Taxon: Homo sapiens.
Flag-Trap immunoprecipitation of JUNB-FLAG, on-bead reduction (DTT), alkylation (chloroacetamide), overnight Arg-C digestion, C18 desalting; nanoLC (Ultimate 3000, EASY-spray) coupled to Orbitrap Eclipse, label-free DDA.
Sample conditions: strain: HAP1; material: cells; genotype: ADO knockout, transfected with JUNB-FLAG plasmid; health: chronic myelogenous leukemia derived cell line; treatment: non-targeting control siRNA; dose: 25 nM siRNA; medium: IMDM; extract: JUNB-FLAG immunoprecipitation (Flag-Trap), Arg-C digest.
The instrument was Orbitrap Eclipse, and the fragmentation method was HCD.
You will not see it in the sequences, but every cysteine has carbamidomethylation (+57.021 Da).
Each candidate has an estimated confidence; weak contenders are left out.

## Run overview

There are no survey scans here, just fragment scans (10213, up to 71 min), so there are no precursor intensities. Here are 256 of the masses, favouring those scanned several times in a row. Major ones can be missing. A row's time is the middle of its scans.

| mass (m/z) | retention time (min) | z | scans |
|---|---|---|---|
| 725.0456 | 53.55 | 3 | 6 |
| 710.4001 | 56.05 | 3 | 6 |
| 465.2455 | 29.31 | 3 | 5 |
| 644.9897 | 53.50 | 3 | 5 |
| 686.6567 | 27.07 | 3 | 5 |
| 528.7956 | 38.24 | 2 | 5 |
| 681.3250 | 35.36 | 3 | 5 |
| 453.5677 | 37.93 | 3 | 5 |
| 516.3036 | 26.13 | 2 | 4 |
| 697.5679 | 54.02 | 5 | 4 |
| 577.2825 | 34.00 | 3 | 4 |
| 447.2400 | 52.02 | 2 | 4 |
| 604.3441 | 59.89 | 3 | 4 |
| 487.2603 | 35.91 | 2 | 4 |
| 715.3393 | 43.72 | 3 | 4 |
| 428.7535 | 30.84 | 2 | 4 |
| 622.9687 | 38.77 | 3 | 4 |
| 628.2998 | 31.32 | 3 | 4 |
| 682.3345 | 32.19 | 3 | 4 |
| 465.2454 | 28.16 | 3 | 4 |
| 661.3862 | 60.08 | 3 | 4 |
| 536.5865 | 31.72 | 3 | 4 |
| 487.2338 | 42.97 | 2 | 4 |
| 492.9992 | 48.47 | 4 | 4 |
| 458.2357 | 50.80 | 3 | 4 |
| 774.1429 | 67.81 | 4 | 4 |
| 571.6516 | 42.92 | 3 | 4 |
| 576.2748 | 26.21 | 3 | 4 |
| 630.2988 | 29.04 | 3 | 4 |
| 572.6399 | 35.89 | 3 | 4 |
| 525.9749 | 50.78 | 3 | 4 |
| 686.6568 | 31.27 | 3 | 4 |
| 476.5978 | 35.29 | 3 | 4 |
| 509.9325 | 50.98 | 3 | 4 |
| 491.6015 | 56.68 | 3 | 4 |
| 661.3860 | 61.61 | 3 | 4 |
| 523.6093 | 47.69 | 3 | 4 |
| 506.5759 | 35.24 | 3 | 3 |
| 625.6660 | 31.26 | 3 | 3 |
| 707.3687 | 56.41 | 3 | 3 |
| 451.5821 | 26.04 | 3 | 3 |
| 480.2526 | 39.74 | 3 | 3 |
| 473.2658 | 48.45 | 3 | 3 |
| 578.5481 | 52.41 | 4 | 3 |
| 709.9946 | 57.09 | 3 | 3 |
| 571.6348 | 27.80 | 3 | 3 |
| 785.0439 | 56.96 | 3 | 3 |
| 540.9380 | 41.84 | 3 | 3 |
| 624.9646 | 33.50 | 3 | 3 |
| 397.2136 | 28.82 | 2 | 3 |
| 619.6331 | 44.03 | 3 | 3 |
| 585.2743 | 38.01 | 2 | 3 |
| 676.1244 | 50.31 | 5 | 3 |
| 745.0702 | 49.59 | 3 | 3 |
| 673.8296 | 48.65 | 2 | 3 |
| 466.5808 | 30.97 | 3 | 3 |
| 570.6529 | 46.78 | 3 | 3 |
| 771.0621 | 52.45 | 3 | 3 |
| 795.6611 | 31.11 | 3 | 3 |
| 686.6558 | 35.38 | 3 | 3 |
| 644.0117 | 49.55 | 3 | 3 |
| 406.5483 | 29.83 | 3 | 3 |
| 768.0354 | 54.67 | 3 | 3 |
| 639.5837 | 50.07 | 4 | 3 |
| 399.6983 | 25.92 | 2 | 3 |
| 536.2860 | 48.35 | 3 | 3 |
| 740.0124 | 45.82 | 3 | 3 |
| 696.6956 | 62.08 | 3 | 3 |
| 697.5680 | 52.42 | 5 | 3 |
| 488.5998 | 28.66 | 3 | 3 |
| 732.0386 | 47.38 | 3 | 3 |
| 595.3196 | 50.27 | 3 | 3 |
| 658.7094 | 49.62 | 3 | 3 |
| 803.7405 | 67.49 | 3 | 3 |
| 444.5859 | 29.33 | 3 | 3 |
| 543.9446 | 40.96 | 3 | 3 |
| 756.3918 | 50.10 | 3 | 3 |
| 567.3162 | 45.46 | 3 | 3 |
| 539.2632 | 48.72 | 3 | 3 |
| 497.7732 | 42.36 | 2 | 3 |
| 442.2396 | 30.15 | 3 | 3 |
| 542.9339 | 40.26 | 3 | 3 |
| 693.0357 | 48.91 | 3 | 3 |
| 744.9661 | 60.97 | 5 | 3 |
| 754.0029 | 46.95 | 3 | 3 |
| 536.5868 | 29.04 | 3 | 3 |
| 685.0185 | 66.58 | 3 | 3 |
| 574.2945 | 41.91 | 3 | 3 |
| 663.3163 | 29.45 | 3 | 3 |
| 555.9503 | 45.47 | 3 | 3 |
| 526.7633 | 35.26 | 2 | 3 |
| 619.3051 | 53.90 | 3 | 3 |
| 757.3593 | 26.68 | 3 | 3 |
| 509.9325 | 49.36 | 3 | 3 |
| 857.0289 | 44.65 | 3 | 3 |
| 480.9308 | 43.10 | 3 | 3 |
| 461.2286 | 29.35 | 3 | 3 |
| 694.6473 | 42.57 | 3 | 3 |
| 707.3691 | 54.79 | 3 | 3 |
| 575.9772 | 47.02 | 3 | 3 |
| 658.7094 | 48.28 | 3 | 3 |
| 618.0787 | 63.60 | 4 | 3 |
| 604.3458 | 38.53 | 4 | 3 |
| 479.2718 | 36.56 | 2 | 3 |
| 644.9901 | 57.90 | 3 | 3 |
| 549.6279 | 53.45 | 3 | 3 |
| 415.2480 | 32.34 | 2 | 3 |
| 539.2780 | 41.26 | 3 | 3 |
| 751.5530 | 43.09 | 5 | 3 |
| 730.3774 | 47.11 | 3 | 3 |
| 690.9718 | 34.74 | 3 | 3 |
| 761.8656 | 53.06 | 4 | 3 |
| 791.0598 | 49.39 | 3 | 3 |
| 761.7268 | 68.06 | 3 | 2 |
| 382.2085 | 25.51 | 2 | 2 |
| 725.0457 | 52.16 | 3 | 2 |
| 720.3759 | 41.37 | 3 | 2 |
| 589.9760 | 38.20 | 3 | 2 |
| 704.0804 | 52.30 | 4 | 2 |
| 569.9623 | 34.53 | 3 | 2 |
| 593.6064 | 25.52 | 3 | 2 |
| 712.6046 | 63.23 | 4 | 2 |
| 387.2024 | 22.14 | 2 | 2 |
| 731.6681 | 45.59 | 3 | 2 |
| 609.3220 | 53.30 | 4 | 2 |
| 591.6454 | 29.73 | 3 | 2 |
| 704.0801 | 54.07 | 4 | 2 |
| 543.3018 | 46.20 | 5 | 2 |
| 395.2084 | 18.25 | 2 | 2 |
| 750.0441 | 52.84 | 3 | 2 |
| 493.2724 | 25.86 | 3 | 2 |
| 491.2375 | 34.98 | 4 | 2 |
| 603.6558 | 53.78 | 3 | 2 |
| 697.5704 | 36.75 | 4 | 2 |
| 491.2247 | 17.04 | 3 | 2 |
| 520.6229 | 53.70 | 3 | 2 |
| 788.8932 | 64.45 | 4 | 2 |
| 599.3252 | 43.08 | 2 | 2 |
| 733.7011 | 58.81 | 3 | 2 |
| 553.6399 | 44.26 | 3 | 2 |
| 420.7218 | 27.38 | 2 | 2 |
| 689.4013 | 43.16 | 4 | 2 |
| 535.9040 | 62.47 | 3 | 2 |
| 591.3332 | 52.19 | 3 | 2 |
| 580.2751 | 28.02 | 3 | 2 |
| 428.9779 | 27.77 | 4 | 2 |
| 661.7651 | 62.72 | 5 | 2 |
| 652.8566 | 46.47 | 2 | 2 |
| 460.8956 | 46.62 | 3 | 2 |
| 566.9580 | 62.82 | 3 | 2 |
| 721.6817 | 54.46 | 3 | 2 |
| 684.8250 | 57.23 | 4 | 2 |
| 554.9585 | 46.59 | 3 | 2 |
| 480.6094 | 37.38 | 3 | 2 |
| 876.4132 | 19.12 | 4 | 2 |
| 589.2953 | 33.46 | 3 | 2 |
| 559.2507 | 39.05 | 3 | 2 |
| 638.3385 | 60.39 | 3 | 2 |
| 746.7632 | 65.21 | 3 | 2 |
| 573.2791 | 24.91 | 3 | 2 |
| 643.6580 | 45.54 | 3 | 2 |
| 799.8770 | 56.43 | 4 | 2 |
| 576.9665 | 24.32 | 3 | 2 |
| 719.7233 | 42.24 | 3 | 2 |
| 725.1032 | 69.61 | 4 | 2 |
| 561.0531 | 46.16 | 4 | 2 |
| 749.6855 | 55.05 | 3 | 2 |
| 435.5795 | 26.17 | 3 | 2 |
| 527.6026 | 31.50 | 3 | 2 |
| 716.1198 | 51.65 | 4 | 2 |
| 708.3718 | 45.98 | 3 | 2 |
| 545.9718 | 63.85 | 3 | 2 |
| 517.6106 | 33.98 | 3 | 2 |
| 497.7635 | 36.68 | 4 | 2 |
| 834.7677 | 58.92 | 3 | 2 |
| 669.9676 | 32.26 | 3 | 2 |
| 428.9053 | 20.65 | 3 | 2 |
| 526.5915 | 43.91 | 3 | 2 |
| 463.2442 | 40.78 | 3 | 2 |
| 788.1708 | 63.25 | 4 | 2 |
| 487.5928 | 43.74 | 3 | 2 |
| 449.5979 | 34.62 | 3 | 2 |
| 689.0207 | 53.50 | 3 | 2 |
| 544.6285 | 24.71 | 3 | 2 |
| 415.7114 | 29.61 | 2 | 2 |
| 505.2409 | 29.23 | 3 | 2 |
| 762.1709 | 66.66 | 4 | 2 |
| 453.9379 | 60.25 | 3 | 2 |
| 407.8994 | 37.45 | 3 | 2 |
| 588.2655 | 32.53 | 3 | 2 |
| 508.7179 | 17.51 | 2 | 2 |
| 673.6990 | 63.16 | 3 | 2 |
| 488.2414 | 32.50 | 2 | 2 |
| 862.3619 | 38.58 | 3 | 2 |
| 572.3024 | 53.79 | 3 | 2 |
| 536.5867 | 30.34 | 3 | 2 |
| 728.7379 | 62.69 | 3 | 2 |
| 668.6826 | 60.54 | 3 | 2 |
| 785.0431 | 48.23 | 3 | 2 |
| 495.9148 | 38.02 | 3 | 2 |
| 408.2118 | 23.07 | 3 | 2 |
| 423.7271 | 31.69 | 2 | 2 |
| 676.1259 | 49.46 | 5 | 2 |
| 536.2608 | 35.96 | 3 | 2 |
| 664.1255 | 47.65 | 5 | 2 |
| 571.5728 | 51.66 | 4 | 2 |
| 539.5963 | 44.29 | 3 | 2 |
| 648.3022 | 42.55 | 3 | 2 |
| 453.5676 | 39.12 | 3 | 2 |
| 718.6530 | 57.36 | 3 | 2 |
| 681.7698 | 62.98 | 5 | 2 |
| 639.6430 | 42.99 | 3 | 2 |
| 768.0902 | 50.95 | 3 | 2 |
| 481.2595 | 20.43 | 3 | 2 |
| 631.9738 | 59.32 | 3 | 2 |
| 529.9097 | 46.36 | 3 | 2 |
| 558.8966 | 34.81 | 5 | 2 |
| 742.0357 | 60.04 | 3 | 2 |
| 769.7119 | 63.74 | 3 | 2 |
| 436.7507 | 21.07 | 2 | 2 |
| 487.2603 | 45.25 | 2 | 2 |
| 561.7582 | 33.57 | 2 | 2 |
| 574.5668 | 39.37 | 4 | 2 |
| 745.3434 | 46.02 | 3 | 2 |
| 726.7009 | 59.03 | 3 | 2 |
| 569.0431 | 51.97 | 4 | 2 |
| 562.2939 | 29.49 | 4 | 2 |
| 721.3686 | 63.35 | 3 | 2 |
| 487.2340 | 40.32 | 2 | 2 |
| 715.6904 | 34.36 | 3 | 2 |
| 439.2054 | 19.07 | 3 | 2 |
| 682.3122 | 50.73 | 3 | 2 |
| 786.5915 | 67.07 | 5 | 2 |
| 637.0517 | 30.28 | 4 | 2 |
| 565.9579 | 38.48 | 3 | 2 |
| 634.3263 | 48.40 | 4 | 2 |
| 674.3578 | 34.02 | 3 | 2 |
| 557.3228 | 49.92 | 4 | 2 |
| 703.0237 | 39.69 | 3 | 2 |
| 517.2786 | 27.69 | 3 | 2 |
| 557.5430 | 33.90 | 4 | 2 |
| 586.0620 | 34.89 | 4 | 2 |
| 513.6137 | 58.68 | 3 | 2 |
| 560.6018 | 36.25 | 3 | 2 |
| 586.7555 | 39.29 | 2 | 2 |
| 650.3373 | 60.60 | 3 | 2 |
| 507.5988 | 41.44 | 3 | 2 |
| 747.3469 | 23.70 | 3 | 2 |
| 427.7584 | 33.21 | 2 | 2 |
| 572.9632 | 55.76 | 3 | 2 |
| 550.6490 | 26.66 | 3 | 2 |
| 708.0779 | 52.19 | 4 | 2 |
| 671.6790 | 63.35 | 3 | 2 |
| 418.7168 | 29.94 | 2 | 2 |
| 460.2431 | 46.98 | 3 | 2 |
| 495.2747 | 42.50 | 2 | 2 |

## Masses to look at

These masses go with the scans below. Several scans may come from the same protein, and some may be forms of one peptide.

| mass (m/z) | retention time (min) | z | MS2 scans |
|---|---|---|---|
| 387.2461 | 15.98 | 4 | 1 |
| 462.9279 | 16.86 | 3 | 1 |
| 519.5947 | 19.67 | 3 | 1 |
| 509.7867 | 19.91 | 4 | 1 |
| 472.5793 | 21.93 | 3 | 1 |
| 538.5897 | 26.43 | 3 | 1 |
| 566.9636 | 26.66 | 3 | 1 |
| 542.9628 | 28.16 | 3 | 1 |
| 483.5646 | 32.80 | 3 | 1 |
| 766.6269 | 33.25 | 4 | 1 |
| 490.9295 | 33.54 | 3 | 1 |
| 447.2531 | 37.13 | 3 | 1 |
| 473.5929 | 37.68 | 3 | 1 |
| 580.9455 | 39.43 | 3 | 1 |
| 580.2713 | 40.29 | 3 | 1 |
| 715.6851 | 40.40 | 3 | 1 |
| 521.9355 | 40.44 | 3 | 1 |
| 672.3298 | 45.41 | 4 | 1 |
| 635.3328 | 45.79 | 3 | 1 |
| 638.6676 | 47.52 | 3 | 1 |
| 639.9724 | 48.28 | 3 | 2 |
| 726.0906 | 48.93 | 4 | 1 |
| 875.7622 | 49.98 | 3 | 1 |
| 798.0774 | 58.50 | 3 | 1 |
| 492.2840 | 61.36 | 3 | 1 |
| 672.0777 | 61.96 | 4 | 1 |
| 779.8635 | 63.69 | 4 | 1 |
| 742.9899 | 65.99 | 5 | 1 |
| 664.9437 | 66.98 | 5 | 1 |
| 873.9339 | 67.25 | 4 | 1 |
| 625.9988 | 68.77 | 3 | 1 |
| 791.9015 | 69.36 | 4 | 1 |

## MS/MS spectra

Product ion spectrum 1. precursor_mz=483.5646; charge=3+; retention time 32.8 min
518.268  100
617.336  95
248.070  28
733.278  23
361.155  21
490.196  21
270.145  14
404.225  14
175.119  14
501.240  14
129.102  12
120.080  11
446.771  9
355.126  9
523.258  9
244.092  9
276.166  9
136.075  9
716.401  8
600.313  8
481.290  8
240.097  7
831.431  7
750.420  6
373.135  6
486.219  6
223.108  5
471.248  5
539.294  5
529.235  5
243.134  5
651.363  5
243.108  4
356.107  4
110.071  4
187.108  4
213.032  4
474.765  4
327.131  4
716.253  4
Assigned peaks: 175.119 [y1], 243.108 [internal NQ], 243.134 [internal IE], 244.092 [internal QD], 248.070 [b2], 276.166 [y2], 355.126 [internal EQD-H2O], 361.155 [b3], 373.135 [internal EQD], 404.225 [y3], 471.248 [y8-H2O²⁺], 486.219 [internal IEQD], 490.196 [b4], 501.240 [y4-NH3], 518.268 [y4], 600.313 [y5-NH3], 617.336 [y5], 716.253 [b6-NH3], 716.401 [y6], 733.278 [b6], 831.431 [y7]
Sequence: SCIEQDVVNQTR, 0.99
From: Gametocyte-specific factor 1 (GTSF1, Q8WW33)

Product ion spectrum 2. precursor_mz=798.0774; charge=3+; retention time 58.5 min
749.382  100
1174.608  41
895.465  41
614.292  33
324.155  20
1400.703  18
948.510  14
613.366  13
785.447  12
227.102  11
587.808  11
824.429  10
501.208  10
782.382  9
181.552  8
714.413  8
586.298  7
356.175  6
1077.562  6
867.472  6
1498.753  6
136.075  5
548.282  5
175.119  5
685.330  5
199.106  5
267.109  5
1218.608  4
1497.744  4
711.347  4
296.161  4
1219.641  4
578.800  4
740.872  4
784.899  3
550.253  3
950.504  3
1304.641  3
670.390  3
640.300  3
Assigned peaks: 136.075 [immonium Y], 175.119 [y1], 199.106 [internal TP], 227.102 [internal PE], 267.109 [b2], 324.155 [internal PPE], 356.175 [b6²⁺], 501.208 [b4], 550.253 [internal PPEPE], 578.800 [y10-H2O²⁺], 586.298 [a5], 587.808 [y10²⁺], 613.366 [y5], 614.292 [b5], 711.347 [b6], 714.413 [y6], 740.872 [y13-NH3²⁺], 749.382 [y13²⁺], 784.899 [y14²⁺], 785.447 [y7], 824.429 [b7], 867.472 [a8], 895.465 [b8], 948.510 [y8], 1077.562 [y9], 1174.608 [y10], 1218.608 [b11], 1400.703 [y12], 1497.744 [y13], 1498.753 [y13 M+1]
Sequence: HEYALPLAPPEPEYATPIVER, 0.99
From: Discoidin, CUB and LCCL domain-containing protein 1 (DCBLD1, Q8N8Z6)

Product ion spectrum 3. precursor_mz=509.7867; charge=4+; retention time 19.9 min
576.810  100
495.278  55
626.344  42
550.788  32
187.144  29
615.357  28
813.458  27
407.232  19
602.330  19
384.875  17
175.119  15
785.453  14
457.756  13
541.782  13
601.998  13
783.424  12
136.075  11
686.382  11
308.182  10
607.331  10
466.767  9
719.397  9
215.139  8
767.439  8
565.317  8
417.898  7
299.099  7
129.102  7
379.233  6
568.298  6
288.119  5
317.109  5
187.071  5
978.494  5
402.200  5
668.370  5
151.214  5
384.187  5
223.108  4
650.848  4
Assigned peaks: 136.075 [immonium Y], 175.119 [y1], 187.144 [a2], 215.139 [b2], 384.875 [y10³⁺], 417.898 [y11³⁺], 466.767 [y8²⁺], 495.278 [y9²⁺], 565.317 [y15³⁺], 568.298 [y10-NH3²⁺], 576.810 [y10²⁺], 626.344 [y11²⁺], 668.370 [b6-H2O], 686.382 [b6], 719.397 [y13²⁺], 767.439 [b7-H2O], 783.424 [y14²⁺], 785.453 [b7]
Sequence: TLQKQSVVYGGKSTIRDR, 0.99
From: U4/U6 small nuclear ribonucleoprotein Prp31 (PRPF31, Q8WWY3)

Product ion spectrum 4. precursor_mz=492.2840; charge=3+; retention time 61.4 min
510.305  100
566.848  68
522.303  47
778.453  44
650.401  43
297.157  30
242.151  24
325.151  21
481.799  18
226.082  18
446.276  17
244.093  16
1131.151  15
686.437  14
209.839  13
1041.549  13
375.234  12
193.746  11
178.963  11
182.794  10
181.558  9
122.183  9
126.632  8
Assigned peaks: 226.082 [b2-H2O], 242.151 [internal LQ], 244.093 [b2], 325.151 [b3-H2O], 375.234 [y3], 446.276 [y7²⁺], 481.799 [y8²⁺], 510.305 [y9²⁺], 522.303 [y4], 566.848 [y10²⁺], 650.401 [y5], 778.453 [y6]
Sequence: ENVLGALQKFSLR, 0.99
From: LisH domain-containing protein ARMC9 (ARMC9, Q7Z3E5)

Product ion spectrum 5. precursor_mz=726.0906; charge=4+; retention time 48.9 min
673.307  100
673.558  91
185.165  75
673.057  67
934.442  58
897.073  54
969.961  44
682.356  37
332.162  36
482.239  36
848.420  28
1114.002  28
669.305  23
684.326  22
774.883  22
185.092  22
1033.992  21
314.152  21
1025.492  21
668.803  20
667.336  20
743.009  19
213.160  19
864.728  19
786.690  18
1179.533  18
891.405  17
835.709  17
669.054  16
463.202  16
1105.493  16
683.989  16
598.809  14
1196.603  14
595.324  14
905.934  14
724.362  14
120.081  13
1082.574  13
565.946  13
Assigned peaks: 120.081 [immonium F], 185.092 [internal PS], 185.165 [a2], 213.160 [b2], 314.152 [internal PSF-H2O], 332.162 [internal PSF], 463.202 [internal PSFM], 482.239 [y4], 565.946 [y16³⁺], 595.324 [y5], 598.809 [y12²⁺], 667.336 [y13²⁺], 673.057 [y25⁴⁺], 673.307 [y25⁴⁺ M+1], 673.558 [y25⁴⁺ M+2], 682.356 [y6], 724.362 [y14²⁺], 743.009 [y21³⁺], 774.883 [y15²⁺], 786.690 [y22³⁺], 835.709 [y23³⁺], 848.420 [y16²⁺], 864.728 [y24³⁺], 897.073 [y25³⁺], 905.934 [y17²⁺], 934.442 [y18²⁺], 969.961 [y19²⁺], 1025.492 [y20-NH3²⁺], 1033.992 [y20²⁺], 1082.574 [y11], 1105.493 [y21-NH3²⁺], 1114.002 [y21²⁺], 1179.533 [y22²⁺], 1196.603 [y12]
Sequence: VIPSFMCQAGDFTNHNGTGGKSIYGSR, 0.99
From: Peptidyl-prolyl cis-trans isomerase F, mitochondrial (PPIF, P30405)

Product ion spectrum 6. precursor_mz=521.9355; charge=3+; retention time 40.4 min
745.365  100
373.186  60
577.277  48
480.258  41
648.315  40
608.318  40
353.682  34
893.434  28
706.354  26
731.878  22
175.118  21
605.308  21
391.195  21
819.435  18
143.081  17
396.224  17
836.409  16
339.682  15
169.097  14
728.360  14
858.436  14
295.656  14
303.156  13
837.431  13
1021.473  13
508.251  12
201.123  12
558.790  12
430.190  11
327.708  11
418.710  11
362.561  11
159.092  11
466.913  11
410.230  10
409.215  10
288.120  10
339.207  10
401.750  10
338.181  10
Assigned peaks: 159.092 [immonium W], 169.097 [internal PA], 175.118 [y1], 339.207 [internal PLQ], 353.682 [b6²⁺], 373.186 [y6²⁺], 391.195 [y3], 508.251 [internal LQHE], 577.277 [y4], 605.308 [internal PLQHE], 648.315 [y5], 706.354 [b6], 731.878 [y12²⁺], 745.365 [y6], 819.435 [b7], 858.436 [y7]
Sequence: TPLQHELPAWSER, 0.99
From: 5'-nucleotidase domain-containing protein 3 (NT5DC3, Q86UY8)

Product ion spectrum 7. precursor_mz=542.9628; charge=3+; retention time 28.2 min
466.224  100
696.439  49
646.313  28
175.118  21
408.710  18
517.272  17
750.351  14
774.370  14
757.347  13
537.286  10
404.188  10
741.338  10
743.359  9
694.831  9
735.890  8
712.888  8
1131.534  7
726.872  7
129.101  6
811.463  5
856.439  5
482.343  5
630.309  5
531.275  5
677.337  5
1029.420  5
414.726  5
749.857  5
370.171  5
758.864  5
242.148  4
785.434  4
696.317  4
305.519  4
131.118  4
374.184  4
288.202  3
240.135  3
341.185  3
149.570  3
Assigned peaks: 175.118 [y1], 408.710 [y6²⁺], 466.224 [y7²⁺], 482.343 [b4], 537.286 [precursor-NH3³⁺], 696.439 [b6], 735.890 [y12²⁺], 811.463 [b7]
Sequence: RIVLVDDRECPVR, 0.99
From: Phosphoribosylformylglycinamidine synthase (PFAS, O15067)
Further peaks fit a co-eluting peptide: LQEKEDLQELNDR (3+, m/z 543.94): 242.148 [b2], 404.188 [y3], 517.272 [y4], 646.313 [y5], 743.359 [b6], 774.370 [y6], 856.439 [b7]

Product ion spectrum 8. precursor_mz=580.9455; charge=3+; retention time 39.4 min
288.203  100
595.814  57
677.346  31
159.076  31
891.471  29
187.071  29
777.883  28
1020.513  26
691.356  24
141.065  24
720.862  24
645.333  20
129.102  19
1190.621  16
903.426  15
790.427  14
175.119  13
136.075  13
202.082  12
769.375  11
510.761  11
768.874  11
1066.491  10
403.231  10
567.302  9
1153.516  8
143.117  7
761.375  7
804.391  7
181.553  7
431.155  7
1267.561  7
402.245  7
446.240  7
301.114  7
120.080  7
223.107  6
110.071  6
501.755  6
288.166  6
Assigned peaks: 136.075 [immonium Y], 159.076 [a2], 175.119 [y1], 187.071 [b2], 202.082 [internal NS], 288.203 [y2], 301.114 [b3], 403.231 [y3], 446.240 [y7²⁺], 501.755 [y8-H2O²⁺], 510.761 [y8²⁺], 567.302 [y9²⁺], 595.814 [y10²⁺], 677.346 [y11²⁺], 691.356 [y5], 720.862 [y12²⁺], 768.874 [y13-H2O²⁺], 769.375 [y13-NH3²⁺], 777.883 [y13²⁺], 790.427 [y6], 891.471 [y7], 1020.513 [y8], 1190.621 [y10]
Sequence: GENSYGLETVCKDIR, 0.99
From: Phosphatidylinositol-3,5-bisphosphate 3-phosphatase MTMR2 (MTMR2, Q13614)

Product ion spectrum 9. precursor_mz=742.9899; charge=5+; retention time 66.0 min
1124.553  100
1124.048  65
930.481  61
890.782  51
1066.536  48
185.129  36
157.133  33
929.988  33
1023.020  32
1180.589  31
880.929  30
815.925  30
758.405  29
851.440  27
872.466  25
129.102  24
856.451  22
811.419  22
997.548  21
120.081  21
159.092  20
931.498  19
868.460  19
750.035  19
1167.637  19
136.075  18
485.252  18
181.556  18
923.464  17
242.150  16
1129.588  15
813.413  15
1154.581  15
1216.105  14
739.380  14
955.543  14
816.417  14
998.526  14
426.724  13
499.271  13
Assigned peaks: 120.081 [immonium F], 136.075 [immonium Y], 157.133 [a2], 159.092 [immonium W], 185.129 [b2], 242.150 [internal LQ], 499.271 [b9²⁺], 739.380 [precursor-H2O⁵⁺], 758.405 [y11²⁺], 815.925 [y12²⁺], 872.466 [y13²⁺], 929.988 [y14²⁺], 997.548 [b9], 1023.020 [y15²⁺], 1066.536 [y16²⁺], 1124.048 [y17²⁺], 1124.553 [y17²⁺ M+1], 1167.637 [b11], 1180.589 [y18²⁺], 1216.105 [y19²⁺]
Sequence: LALEKANQELGLALDSWDLDFYTKRFQELQR, 0.90
From: Phosphoribosylformylglycinamidine synthase (PFAS, O15067)

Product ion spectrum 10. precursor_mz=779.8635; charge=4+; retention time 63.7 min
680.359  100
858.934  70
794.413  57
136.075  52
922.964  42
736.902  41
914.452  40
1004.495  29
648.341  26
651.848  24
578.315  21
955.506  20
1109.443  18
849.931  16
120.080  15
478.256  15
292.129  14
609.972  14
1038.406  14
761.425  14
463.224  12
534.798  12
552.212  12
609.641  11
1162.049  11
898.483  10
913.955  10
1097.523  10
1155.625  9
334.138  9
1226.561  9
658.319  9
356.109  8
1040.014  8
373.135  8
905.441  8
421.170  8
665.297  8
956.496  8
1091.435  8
Assigned peaks: 120.080 [immonium F], 136.075 [immonium Y], 292.129 [internal YQ], 334.138 [internal FGE], 373.135 [internal QED], 421.170 [internal YQE], 463.224 [y5], 478.256 [y10²⁺], 534.798 [y11²⁺], 552.212 [b5], 578.315 [y12²⁺], 648.341 [y7], 651.848 [y13²⁺], 665.297 [b6], 680.359 [y14²⁺], 736.902 [y15²⁺], 761.425 [y8], 794.413 [y16²⁺], 849.931 [y17-H2O²⁺], 858.934 [y17²⁺], 898.483 [y9], 913.955 [y18-H2O²⁺], 914.452 [y18-NH3²⁺], 922.964 [y18²⁺], 955.506 [y10], 1004.495 [y19²⁺], 1038.406 [b9], 1040.014 [y20²⁺], 1091.435 [b10-H2O], 1097.523 [y21²⁺], 1109.443 [b10], 1155.625 [y12], 1162.049 [y22²⁺], 1226.561 [y23²⁺]
Sequence: MSFGEIEEDAYQEDLGFSLGHLGKSGSGR, 0.99
From: U4/U6 small nuclear ribonucleoprotein Prp31 (PRPF31, Q8WWY3)

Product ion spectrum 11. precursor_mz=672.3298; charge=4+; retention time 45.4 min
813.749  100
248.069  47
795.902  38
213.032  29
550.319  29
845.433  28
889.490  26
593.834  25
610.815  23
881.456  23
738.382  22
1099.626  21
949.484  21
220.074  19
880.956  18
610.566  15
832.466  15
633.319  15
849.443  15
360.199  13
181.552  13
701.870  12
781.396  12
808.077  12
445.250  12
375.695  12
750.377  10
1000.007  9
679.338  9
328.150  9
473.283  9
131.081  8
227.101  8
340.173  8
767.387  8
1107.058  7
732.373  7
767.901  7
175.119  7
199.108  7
Assigned peaks: 175.119 [y1], 199.108 [internal PE-CO], 220.074 [a2], 227.101 [internal PE], 248.069 [b2], 328.150 [internal PET], 445.250 [y8²⁺], 550.319 [y10²⁺], 593.834 [y11²⁺], 610.566 [y23⁴⁺], 610.815 [y23⁴⁺ M+1], 633.319 [y18³⁺], 679.338 [internal PETLTH], 701.870 [y13²⁺], 738.382 [y21³⁺], 767.387 [y14²⁺], 781.396 [y22³⁺], 795.902 [y15²⁺], 813.749 [y23³⁺], 832.466 [y7], 845.433 [y16²⁺], 880.956 [y17²⁺], 881.456 [y17²⁺ M+1], 889.490 [y8], 949.484 [y18²⁺], 1000.007 [y19²⁺], 1099.626 [y10]
Sequence: SCPETLTHAVGMSESPIGPKSTMLR, 0.99
From: Tensin-3 (TNS3, Q68CZ2)

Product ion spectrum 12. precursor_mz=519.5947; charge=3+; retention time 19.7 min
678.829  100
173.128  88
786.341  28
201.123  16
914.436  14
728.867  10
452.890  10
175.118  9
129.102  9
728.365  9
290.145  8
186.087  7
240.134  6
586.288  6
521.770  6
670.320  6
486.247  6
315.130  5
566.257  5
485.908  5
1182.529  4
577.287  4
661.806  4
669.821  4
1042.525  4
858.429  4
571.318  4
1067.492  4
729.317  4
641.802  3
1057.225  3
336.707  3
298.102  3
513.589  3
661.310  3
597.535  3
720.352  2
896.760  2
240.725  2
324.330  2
Assigned peaks: 173.128 [a2], 175.118 [y1], 186.087 [internal GQ], 201.123 [b2], 240.134 [b3-H2O], 290.145 [y2], 315.130 [internal GQE], 452.890 [y11³⁺], 485.908 [y12³⁺], 486.247 [y12³⁺ M+1], 513.589 [precursor-H2O³⁺], 521.770 [y8²⁺], 566.257 [y4], 577.287 [y9-H2O²⁺], 586.288 [y9²⁺], 641.802 [y10-NH3²⁺], 669.821 [y11-H2O²⁺], 670.320 [y11-NH3²⁺], 678.829 [y11²⁺], 728.365 [y12²⁺], 728.867 [y12²⁺ M+1], 729.317 [y5], 786.341 [y6], 914.436 [y7], 1042.525 [y8]
Sequence: TVGQEKKGYFEDR, 0.99
From: Glutamine synthetase (GLUL, P15104)

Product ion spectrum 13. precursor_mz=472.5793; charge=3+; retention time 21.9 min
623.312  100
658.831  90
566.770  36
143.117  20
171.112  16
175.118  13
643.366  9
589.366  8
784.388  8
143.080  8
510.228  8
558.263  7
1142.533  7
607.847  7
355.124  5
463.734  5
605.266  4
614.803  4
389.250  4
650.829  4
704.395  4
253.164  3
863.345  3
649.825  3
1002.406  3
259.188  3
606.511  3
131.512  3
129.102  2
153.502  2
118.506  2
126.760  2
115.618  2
Assigned peaks: 143.117 [a2], 171.112 [b2], 175.118 [y1], 510.228 [y9²⁺], 558.263 [y10-NH3²⁺], 566.770 [y10²⁺], 605.266 [y6], 614.803 [y11-NH3²⁺], 623.312 [y11²⁺], 649.825 [y12-H2O²⁺], 658.831 [y12²⁺], 863.345 [y8]
Sequence: VAILREEGSNGDR, 0.99
From: Phosphoribosylformylglycinamidine synthase (PFAS, O15067)

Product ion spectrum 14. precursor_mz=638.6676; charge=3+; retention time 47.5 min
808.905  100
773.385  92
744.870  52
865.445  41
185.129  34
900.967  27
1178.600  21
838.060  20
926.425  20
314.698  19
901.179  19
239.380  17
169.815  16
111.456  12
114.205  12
Assigned peaks: 185.129 [b2], 744.870 [y12²⁺], 773.385 [y13²⁺], 808.905 [y14²⁺], 865.445 [y15²⁺], 900.967 [y16²⁺]
Sequence: LALAGPQLRPEMSYPDR, 0.90
From: Arginine-glutamic acid dipeptide repeats protein (RERE, Q9P2R6)

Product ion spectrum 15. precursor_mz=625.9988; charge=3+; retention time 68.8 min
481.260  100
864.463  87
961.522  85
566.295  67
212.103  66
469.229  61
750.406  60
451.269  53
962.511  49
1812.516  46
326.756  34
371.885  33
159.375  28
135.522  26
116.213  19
Assigned peaks: 212.103 [internal PN], 451.269 [y3], 469.229 [internal PELE], 481.260 [y8²⁺], 566.295 [y4], 864.463 [y7], 961.522 [y8]
Sequence: FPELESLVPNALDYIR, 0.90
From: U4/U6 small nuclear ribonucleoprotein Prp31 (PRPF31, Q8WWY3)

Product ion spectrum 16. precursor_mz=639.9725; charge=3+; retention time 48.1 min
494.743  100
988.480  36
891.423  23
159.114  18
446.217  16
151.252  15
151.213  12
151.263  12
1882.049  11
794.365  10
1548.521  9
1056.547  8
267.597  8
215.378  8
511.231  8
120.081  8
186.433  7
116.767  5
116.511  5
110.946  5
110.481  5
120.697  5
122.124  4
Assigned peaks: 159.114 [a2], 446.217 [y9²⁺], 494.743 [y10²⁺], 794.365 [y8], 891.423 [y9], 988.480 [y10]
Sequence: SVDALDDLTPPSTAESGSR, 0.60
From: Lipolysis-stimulated lipoprotein receptor (LSR, Q86X29), if the peptide is right

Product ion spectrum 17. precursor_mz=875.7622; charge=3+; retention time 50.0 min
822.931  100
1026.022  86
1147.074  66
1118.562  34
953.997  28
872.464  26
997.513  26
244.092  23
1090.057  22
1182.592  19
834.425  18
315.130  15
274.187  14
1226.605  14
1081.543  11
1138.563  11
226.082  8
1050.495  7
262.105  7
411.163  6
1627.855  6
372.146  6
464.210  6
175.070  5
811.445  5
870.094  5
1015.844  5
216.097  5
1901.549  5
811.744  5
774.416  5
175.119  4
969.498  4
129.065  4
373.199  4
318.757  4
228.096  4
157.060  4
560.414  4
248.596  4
Assigned peaks: 129.065 [internal AG], 157.060 [b2-H2O], 175.070 [b2], 175.119 [y1], 216.097 [internal SAG], 244.092 [b3-H2O], 262.105 [b3], 274.187 [y2], 315.130 [b4-H2O], 822.931 [y15²⁺], 834.425 [y8], 870.094 [precursor-NH3³⁺], 872.464 [y16²⁺], 953.997 [y17²⁺], 997.513 [y18²⁺], 1026.022 [y19²⁺], 1081.543 [y20-NH3²⁺], 1090.057 [y20²⁺], 1118.562 [y21²⁺], 1138.563 [y22-NH3²⁺], 1147.074 [y22²⁺], 1182.592 [y23²⁺]
Sequence: SSSAGGQGSYVPLLRDTDSSVASEVR, 0.99
From: Lipolysis-stimulated lipoprotein receptor (LSR, Q86X29)

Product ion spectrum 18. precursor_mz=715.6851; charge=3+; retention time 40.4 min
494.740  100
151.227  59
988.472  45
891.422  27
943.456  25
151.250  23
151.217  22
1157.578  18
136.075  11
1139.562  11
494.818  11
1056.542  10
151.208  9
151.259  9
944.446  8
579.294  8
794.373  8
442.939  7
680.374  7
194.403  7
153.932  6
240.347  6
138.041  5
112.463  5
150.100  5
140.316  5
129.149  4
Assigned peaks: 494.740 [y10²⁺], 579.294 [b11²⁺], 794.373 [y8], 891.422 [y9], 943.456 [b9], 988.472 [y10], 1056.542 [b10], 1139.562 [b11-H2O], 1157.578 [b11]
Sequence: ARSVDALDDLTPPSTAESGSR, 0.90
From: Lipolysis-stimulated lipoprotein receptor (LSR, Q86X29)

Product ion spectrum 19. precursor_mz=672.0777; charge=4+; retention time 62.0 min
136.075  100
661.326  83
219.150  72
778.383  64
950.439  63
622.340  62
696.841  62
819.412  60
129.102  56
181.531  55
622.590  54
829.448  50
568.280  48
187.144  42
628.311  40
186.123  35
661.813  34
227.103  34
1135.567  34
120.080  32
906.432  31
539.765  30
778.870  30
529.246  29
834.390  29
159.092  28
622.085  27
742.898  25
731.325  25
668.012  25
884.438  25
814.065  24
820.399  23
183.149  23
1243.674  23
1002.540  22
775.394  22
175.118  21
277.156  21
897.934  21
Assigned peaks: 120.080 [immonium F], 136.075 [immonium Y], 159.092 [immonium W], 175.118 [y1], 186.123 [internal GK], 219.150 [a2], 529.246 [internal PLSCA], 539.765 [y10²⁺], 568.280 [y11²⁺], 628.311 [internal PLSCAV], 661.326 [y12²⁺], 696.841 [y13²⁺], 775.394 [b7], 778.383 [y14²⁺], 906.432 [y16²⁺], 950.439 [y9], 1135.567 [y11]
Sequence: VFPLSCAVQQYAWGKMGSNSEVAR, 0.90
From: Mannose-6-phosphate isomerase (MPI, P34949)

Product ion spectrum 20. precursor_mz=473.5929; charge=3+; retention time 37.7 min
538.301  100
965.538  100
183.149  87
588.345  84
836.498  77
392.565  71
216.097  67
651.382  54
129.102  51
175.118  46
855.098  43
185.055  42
Assigned peaks: 175.118 [y1], 216.097 [a2], 392.565 [y10³⁺], 538.301 [y4], 588.345 [y10²⁺], 651.382 [y5], 836.498 [y7], 965.538 [y8]
Sequence: NEPIEGKLSLYR, 0.99
From: Intraflagellar transport protein 81 homolog (IFT81, Q8WYA0)

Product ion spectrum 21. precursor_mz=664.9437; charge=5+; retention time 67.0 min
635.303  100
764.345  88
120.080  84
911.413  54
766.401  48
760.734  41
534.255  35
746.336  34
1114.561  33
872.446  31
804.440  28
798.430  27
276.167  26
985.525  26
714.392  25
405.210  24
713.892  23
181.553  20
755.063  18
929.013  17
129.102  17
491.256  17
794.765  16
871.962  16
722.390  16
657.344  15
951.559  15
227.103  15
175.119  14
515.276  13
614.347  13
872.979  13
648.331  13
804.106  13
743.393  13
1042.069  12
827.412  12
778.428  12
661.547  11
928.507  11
Assigned peaks: 120.080 [immonium F], 175.119 [y1], 227.103 [internal PE], 276.167 [y2], 405.210 [y3], 515.276 [b4], 534.255 [y4], 614.347 [b5], 635.303 [y5], 648.331 [b11-H2O²⁺], 657.344 [b11²⁺], 661.547 [precursor-NH3⁵⁺], 713.892 [b12²⁺], 714.392 [b12²⁺ M+1], 743.393 [b6], 746.336 [y6-H2O], 764.345 [y6], 766.401 [b20³⁺], 804.106 [b21³⁺], 804.440 [b21³⁺ M+1], 871.962 [b15²⁺], 872.446 [b7], 911.413 [y7], 928.507 [b16²⁺], 929.013 [b16²⁺ M+1], 985.525 [b8], 1114.561 [b9]
Sequence: RINMVEELEKALGMKLPETNLFETEETR, 0.99
From: Lysine--tRNA ligase (KARS1, Q15046)

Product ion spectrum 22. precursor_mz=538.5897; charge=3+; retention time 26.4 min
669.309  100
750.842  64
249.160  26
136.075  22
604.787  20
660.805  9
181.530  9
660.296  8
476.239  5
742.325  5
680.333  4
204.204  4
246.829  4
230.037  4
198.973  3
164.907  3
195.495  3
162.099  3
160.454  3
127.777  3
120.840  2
Assigned peaks: 136.075 [immonium Y], 249.160 [a2], 476.239 [y8²⁺], 604.787 [y10²⁺], 669.309 [y11²⁺], 680.333 [y6], 742.325 [y12-NH3²⁺], 750.842 [y12²⁺]
Sequence: LYEQERDEAAAYR, 0.90
From: Amyloid-beta A4 precursor protein-binding family A member 1 (APBA1, Q02410)

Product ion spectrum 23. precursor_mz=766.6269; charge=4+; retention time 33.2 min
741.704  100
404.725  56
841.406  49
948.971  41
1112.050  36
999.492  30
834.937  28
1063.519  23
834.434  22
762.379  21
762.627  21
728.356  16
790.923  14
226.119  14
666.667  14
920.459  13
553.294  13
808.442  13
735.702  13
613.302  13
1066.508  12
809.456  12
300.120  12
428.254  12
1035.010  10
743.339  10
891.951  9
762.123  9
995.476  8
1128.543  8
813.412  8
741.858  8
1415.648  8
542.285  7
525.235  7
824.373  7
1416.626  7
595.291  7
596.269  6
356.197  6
Assigned peaks: 226.119 [internal QP], 300.120 [b3], 356.197 [y6²⁺], 404.725 [y7²⁺], 428.254 [internal KAEV], 525.235 [b5-NH3], 553.294 [y10²⁺], 595.291 [b6-H2O], 596.269 [b6-NH3], 613.302 [b6], 666.667 [y19³⁺], 741.704 [y22³⁺], 762.123 [precursor-H2O⁴⁺], 762.379 [precursor-NH3⁴⁺], 762.627 [precursor-NH3⁴⁺ M+1], 790.923 [y14²⁺], 808.442 [y7], 813.412 [a8], 824.373 [b8-NH3], 834.434 [y15²⁺], 834.937 [y15²⁺ M+1], 841.406 [b8], 891.951 [y16²⁺], 920.459 [y17²⁺], 948.971 [y18²⁺], 995.476 [b10], 999.492 [y19²⁺], 1035.010 [y20²⁺], 1063.519 [y21²⁺], 1066.508 [b11], 1112.050 [y22²⁺], 1128.543 [b23²⁺]
Sequence: [+42.0106]-ADANKAEVPGATGGDSPHLQPAEPPGEPRR, 0.90
From: Myelin expression factor 2 (MYEF2, Q9P2K5)

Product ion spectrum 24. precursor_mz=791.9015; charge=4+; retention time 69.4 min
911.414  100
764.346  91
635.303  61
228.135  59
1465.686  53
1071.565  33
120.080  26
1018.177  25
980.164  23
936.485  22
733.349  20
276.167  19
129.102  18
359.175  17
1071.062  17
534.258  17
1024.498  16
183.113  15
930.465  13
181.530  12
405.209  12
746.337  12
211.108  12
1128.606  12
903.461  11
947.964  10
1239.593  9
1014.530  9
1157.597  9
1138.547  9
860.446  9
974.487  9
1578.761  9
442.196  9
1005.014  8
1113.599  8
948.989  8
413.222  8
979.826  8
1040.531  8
Against scan 21, the neutral mass is about 156.11 Da lighter. Recurring here: that scan's y2, y3, y4, y5, y6 and y7. Moved by the same mass: scan 21's b4 to 359.175 (b3 here).
Assigned peaks: 120.080 [immonium F], 211.108 [b2-NH3], 228.135 [b2], 276.167 [y2], 359.175 [b3], 405.209 [y3], 442.196 [internal PETN], 534.258 [y4], 635.303 [y5], 733.349 [y12²⁺], 746.337 [y6-H2O], 764.346 [y6], 911.414 [y7], 947.964 [y16²⁺], 979.826 [y25³⁺], 980.164 [y25³⁺ M+1], 1024.498 [y8], 1071.062 [b19²⁺], 1071.565 [b19²⁺ M+1], 1138.547 [y9], 1157.597 [b10], 1239.593 [y10], 1465.686 [y12], 1578.761 [y13]
Sequence: INMVEELEKALGMKLPETNLFETEETR, 0.99
From: Lysine--tRNA ligase (KARS1, Q15046)

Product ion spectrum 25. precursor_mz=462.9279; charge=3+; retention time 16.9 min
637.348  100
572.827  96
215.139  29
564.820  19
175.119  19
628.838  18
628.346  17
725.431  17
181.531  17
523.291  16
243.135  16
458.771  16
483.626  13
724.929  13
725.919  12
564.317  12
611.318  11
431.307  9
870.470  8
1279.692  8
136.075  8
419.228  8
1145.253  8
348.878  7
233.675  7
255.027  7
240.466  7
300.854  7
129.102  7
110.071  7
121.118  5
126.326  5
Assigned peaks: 175.119 [y1], 215.139 [a2], 243.135 [b2], 431.307 [y3], 458.771 [y7²⁺], 523.291 [y8²⁺], 564.317 [y9-NH3²⁺], 572.827 [y9²⁺], 628.346 [y10-H2O²⁺], 628.838 [y10-NH3²⁺], 637.348 [y10²⁺]
Sequence: LEVEREAEKKR, 0.99
From: Leucine-rich repeat-containing protein 59 (LRRC59, Q96AG4)

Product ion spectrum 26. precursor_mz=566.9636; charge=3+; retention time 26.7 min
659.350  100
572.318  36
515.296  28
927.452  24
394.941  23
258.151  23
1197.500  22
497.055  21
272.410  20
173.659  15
Assigned peaks: 258.151 [y5²⁺], 515.296 [y5], 572.318 [y6], 659.350 [y7], 927.452 [b10]
Sequence: GKAEAGLQDGISGPATAR, 0.60
From: Armadillo repeat-containing X-linked protein 5 (ARMCX5, Q6P1M9), if the peptide is right

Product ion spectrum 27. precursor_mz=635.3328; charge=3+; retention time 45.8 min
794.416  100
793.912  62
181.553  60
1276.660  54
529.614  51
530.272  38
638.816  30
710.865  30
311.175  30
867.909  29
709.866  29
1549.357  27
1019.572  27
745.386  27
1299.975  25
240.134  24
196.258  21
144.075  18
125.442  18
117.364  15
Assigned peaks: 240.134 [internal PAA], 311.175 [internal PAAA], 529.614 [y16³⁺], 638.816 [y12²⁺], 709.866 [y14²⁺], 745.386 [y15²⁺], 793.912 [y16²⁺], 794.416 [y8], 1019.572 [y10], 1276.660 [y12]
Sequence: FGLPAAAPCPKGSFGTAVR, 0.90
From: Cadherin EGF LAG seven-pass G-type receptor 2 (CELSR2, Q9HCU4)

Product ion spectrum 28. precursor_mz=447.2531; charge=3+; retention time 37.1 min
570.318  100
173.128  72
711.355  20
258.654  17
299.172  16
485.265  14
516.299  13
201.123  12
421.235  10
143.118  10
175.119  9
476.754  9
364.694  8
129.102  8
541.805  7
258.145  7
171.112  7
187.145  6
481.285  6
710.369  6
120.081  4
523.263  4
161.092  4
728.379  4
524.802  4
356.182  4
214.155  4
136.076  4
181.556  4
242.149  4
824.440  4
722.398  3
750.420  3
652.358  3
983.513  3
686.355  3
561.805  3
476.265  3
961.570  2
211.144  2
Assigned peaks: 143.118 [internal LG-CO], 171.112 [internal LG], 173.128 [a2], 175.119 [y1], 201.123 [b2], 211.144 [internal LP], 214.155 [internal LQ-CO], 242.149 [internal LQ], 258.145 [b3], 258.654 [y4²⁺], 299.172 [internal GLQ], 356.182 [y6-NH3²⁺], 364.694 [y6²⁺], 421.235 [y7²⁺], 476.754 [y8-NH3²⁺], 485.265 [y8²⁺], 516.299 [y4], 541.805 [y9²⁺], 561.805 [y10-NH3²⁺], 570.318 [y10²⁺], 710.369 [y6-H2O], 711.355 [y6-NH3], 728.379 [y6]
Sequence: SLGLQLPDGQRR, 0.99
From: Phosphoribosylformylglycinamidine synthase (PFAS, O15067)

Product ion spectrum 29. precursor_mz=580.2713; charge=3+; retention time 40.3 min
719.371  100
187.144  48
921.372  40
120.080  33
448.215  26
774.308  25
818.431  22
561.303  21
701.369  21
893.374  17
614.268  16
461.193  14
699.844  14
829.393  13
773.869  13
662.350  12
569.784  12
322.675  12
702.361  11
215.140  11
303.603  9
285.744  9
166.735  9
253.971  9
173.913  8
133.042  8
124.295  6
Assigned peaks: 120.080 [immonium F], 133.042 [immonium C(cam)], 187.144 [internal TI-CO], 215.140 [internal TI], 322.675 [y6-H2O²⁺], 448.215 [y4], 461.193 [b7²⁺], 561.303 [y5], 614.268 [b5], 662.350 [y6], 701.369 [y7-H2O], 719.371 [y7], 774.308 [b6], 818.431 [y8], 893.374 [a7], 921.372 [b7]
Sequence: ERCPACFVGTITGDR, 0.99
From: Phosphoribosylformylglycinamidine synthase (PFAS, O15067)

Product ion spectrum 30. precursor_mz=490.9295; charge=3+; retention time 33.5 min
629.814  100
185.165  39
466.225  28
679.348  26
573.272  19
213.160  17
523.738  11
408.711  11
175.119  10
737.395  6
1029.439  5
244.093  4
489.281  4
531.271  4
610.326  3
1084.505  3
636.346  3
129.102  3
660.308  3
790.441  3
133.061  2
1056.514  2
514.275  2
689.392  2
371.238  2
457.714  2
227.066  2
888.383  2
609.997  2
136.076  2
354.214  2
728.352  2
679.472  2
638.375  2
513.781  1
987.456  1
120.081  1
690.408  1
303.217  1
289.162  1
Against scan 7, the neutral mass is about 156.10 Da lighter. Recurring here: scan 7's y1, y6²⁺ and y7²⁺.
Assigned peaks: 175.119 [y1], 185.165 [a2], 213.160 [b2], 354.214 [y3-NH3], 371.238 [y3], 408.711 [y6²⁺], 457.714 [y7-NH3²⁺], 466.225 [y7²⁺], 523.738 [y8²⁺], 531.271 [y4], 573.272 [y9²⁺], 629.814 [y10²⁺], 660.308 [y5], 679.348 [y11²⁺], 1029.439 [y8-NH3]
Sequence: IVLVDDRECPVR, 0.99
From: Phosphoribosylformylglycinamidine synthase (PFAS, O15067)

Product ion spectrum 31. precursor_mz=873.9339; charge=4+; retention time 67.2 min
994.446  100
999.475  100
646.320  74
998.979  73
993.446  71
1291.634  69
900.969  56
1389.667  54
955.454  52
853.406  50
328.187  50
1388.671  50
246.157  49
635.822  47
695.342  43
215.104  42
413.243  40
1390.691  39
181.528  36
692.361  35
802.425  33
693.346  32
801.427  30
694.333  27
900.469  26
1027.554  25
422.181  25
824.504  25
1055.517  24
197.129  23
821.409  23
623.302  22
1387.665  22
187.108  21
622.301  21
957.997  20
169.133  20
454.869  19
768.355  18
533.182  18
Assigned peaks: 246.157 [y2], 635.822 [b12²⁺], 646.320 [y12²⁺], 692.361 [b13²⁺], 768.355 [y14²⁺], 853.406 [y16²⁺], 955.454 [y18²⁺], 998.979 [y19²⁺], 999.475 [y19²⁺ M+1], 1027.554 [b10], 1055.517 [y20²⁺], 1291.634 [y12], 1388.671 [y13-H2O], 1389.667 [y13-H2O M+1]
Sequence: GLSAQEKAELDQLLSGFGLEDPGSSLKEMTDAR, 0.90
From: Tensin-3 (TNS3, Q68CZ2)

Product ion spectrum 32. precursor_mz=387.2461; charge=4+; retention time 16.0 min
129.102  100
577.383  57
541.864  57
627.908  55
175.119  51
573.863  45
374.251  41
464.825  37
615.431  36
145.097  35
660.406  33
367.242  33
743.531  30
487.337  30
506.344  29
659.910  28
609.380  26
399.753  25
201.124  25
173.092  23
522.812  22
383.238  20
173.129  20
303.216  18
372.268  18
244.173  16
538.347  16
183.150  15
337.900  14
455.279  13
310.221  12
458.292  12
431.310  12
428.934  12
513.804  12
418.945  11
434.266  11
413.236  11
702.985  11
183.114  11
Assigned peaks: -
Sequence: no peptide assigned

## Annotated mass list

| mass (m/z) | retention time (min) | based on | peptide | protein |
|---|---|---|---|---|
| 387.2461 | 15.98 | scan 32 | unlabelled | - |
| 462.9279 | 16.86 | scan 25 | LEVEREAEKKR | LRRC59 |
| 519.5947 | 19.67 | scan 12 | TVGQEKKGYFEDR | GLUL |
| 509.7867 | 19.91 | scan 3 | TLQKQSVVYGGKSTIRDR | PRPF31 |
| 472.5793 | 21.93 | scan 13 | VAILREEGSNGDR | PFAS |
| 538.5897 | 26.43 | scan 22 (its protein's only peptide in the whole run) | LYEQERDEAAAYR | APBA1 (rests on one peptide) |
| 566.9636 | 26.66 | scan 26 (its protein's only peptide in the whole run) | GKAEAGLQDGISGPATAR (uncertain) | ARMCX5, if the peptide is right (rests on one peptide) |
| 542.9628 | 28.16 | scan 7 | RIVLVDDRECPVR | PFAS |
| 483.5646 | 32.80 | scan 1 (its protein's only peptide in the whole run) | SCIEQDVVNQTR | GTSF1 (rests on one peptide) |
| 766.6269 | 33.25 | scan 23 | [+42.0106]-ADANKAEVPGATGGDSPHLQPAEPPGEPRR | MYEF2 |
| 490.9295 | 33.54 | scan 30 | IVLVDDRECPVR | PFAS |
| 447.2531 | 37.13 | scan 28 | SLGLQLPDGQRR | PFAS |
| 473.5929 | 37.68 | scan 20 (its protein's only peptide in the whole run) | NEPIEGKLSLYR | IFT81 (rests on one peptide) |
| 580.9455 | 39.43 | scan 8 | GENSYGLETVCKDIR | MTMR2 |
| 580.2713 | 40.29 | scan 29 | ERCPACFVGTITGDR | PFAS |
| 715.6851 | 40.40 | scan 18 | ARSVDALDDLTPPSTAESGSR | LSR |
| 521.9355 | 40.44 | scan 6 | TPLQHELPAWSER | NT5DC3 |
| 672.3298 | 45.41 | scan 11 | SCPETLTHAVGMSESPIGPKSTMLR | TNS3 |
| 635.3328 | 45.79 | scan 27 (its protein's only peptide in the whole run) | FGLPAAAPCPKGSFGTAVR | CELSR2 (rests on one peptide) |
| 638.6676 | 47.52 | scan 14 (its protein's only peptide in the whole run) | LALAGPQLRPEMSYPDR | RERE (rests on one peptide) |
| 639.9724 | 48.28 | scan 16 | SVDALDDLTPPSTAESGSR (uncertain) | LSR, if the peptide is right |
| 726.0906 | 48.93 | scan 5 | VIPSFMCQAGDFTNHNGTGGKSIYGSR | PPIF |
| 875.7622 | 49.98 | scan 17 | SSSAGGQGSYVPLLRDTDSSVASEVR | LSR |
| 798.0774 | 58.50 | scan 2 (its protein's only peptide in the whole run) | HEYALPLAPPEPEYATPIVER | DCBLD1 (rests on one peptide) |
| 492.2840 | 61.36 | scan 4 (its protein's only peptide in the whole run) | ENVLGALQKFSLR | ARMC9 (rests on one peptide) |
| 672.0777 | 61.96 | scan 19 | VFPLSCAVQQYAWGKMGSNSEVAR | MPI |
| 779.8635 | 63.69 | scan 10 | MSFGEIEEDAYQEDLGFSLGHLGKSGSGR | PRPF31 |
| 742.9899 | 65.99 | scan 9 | LALEKANQELGLALDSWDLDFYTKRFQELQR | PFAS |
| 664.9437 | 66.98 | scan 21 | RINMVEELEKALGMKLPETNLFETEETR | KARS1 |
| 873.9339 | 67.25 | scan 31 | GLSAQEKAELDQLLSGFGLEDPGSSLKEMTDAR | TNS3 |
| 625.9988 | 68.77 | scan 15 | FPELESLVPNALDYIR | PRPF31 |
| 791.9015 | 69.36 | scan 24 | INMVEELEKALGMKLPETNLFETEETR | KARS1 |

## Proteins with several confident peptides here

- Scans 3, 10 and 15: 3 peptides of U4/U6 small nuclear ribonucleoprotein Prp31 (PRPF31, Q8WWY3). These scans cover residues 122-137, 378-406 and 427-444 of its 499 residues.
- Scans 7, 9, 13, 28, 29 and 30: 6 peptides of Phosphoribosylformylglycinamidine synthase (PFAS, O15067). These scans cover residues 182-212, 407-418, 582-609 and 1065-1077 of its 1338 residues.
- Scans 11 and 31: 2 peptides of Tensin-3 (TNS3, Q68CZ2). These scans cover residues 416-448 and 887-911 of its 1445 residues.
- Scans 17 and 18: 2 peptides of Lipolysis-stimulated lipoprotein receptor (LSR, Q86X29). These scans cover residues 363-388 and 491-511 of its 649 residues. Scan 16 may belong here too.
- Scans 21 and 24: 2 peptides of Lysine--tRNA ligase (KARS1, Q15046). These scans cover residues 393-420 of its 597 residues.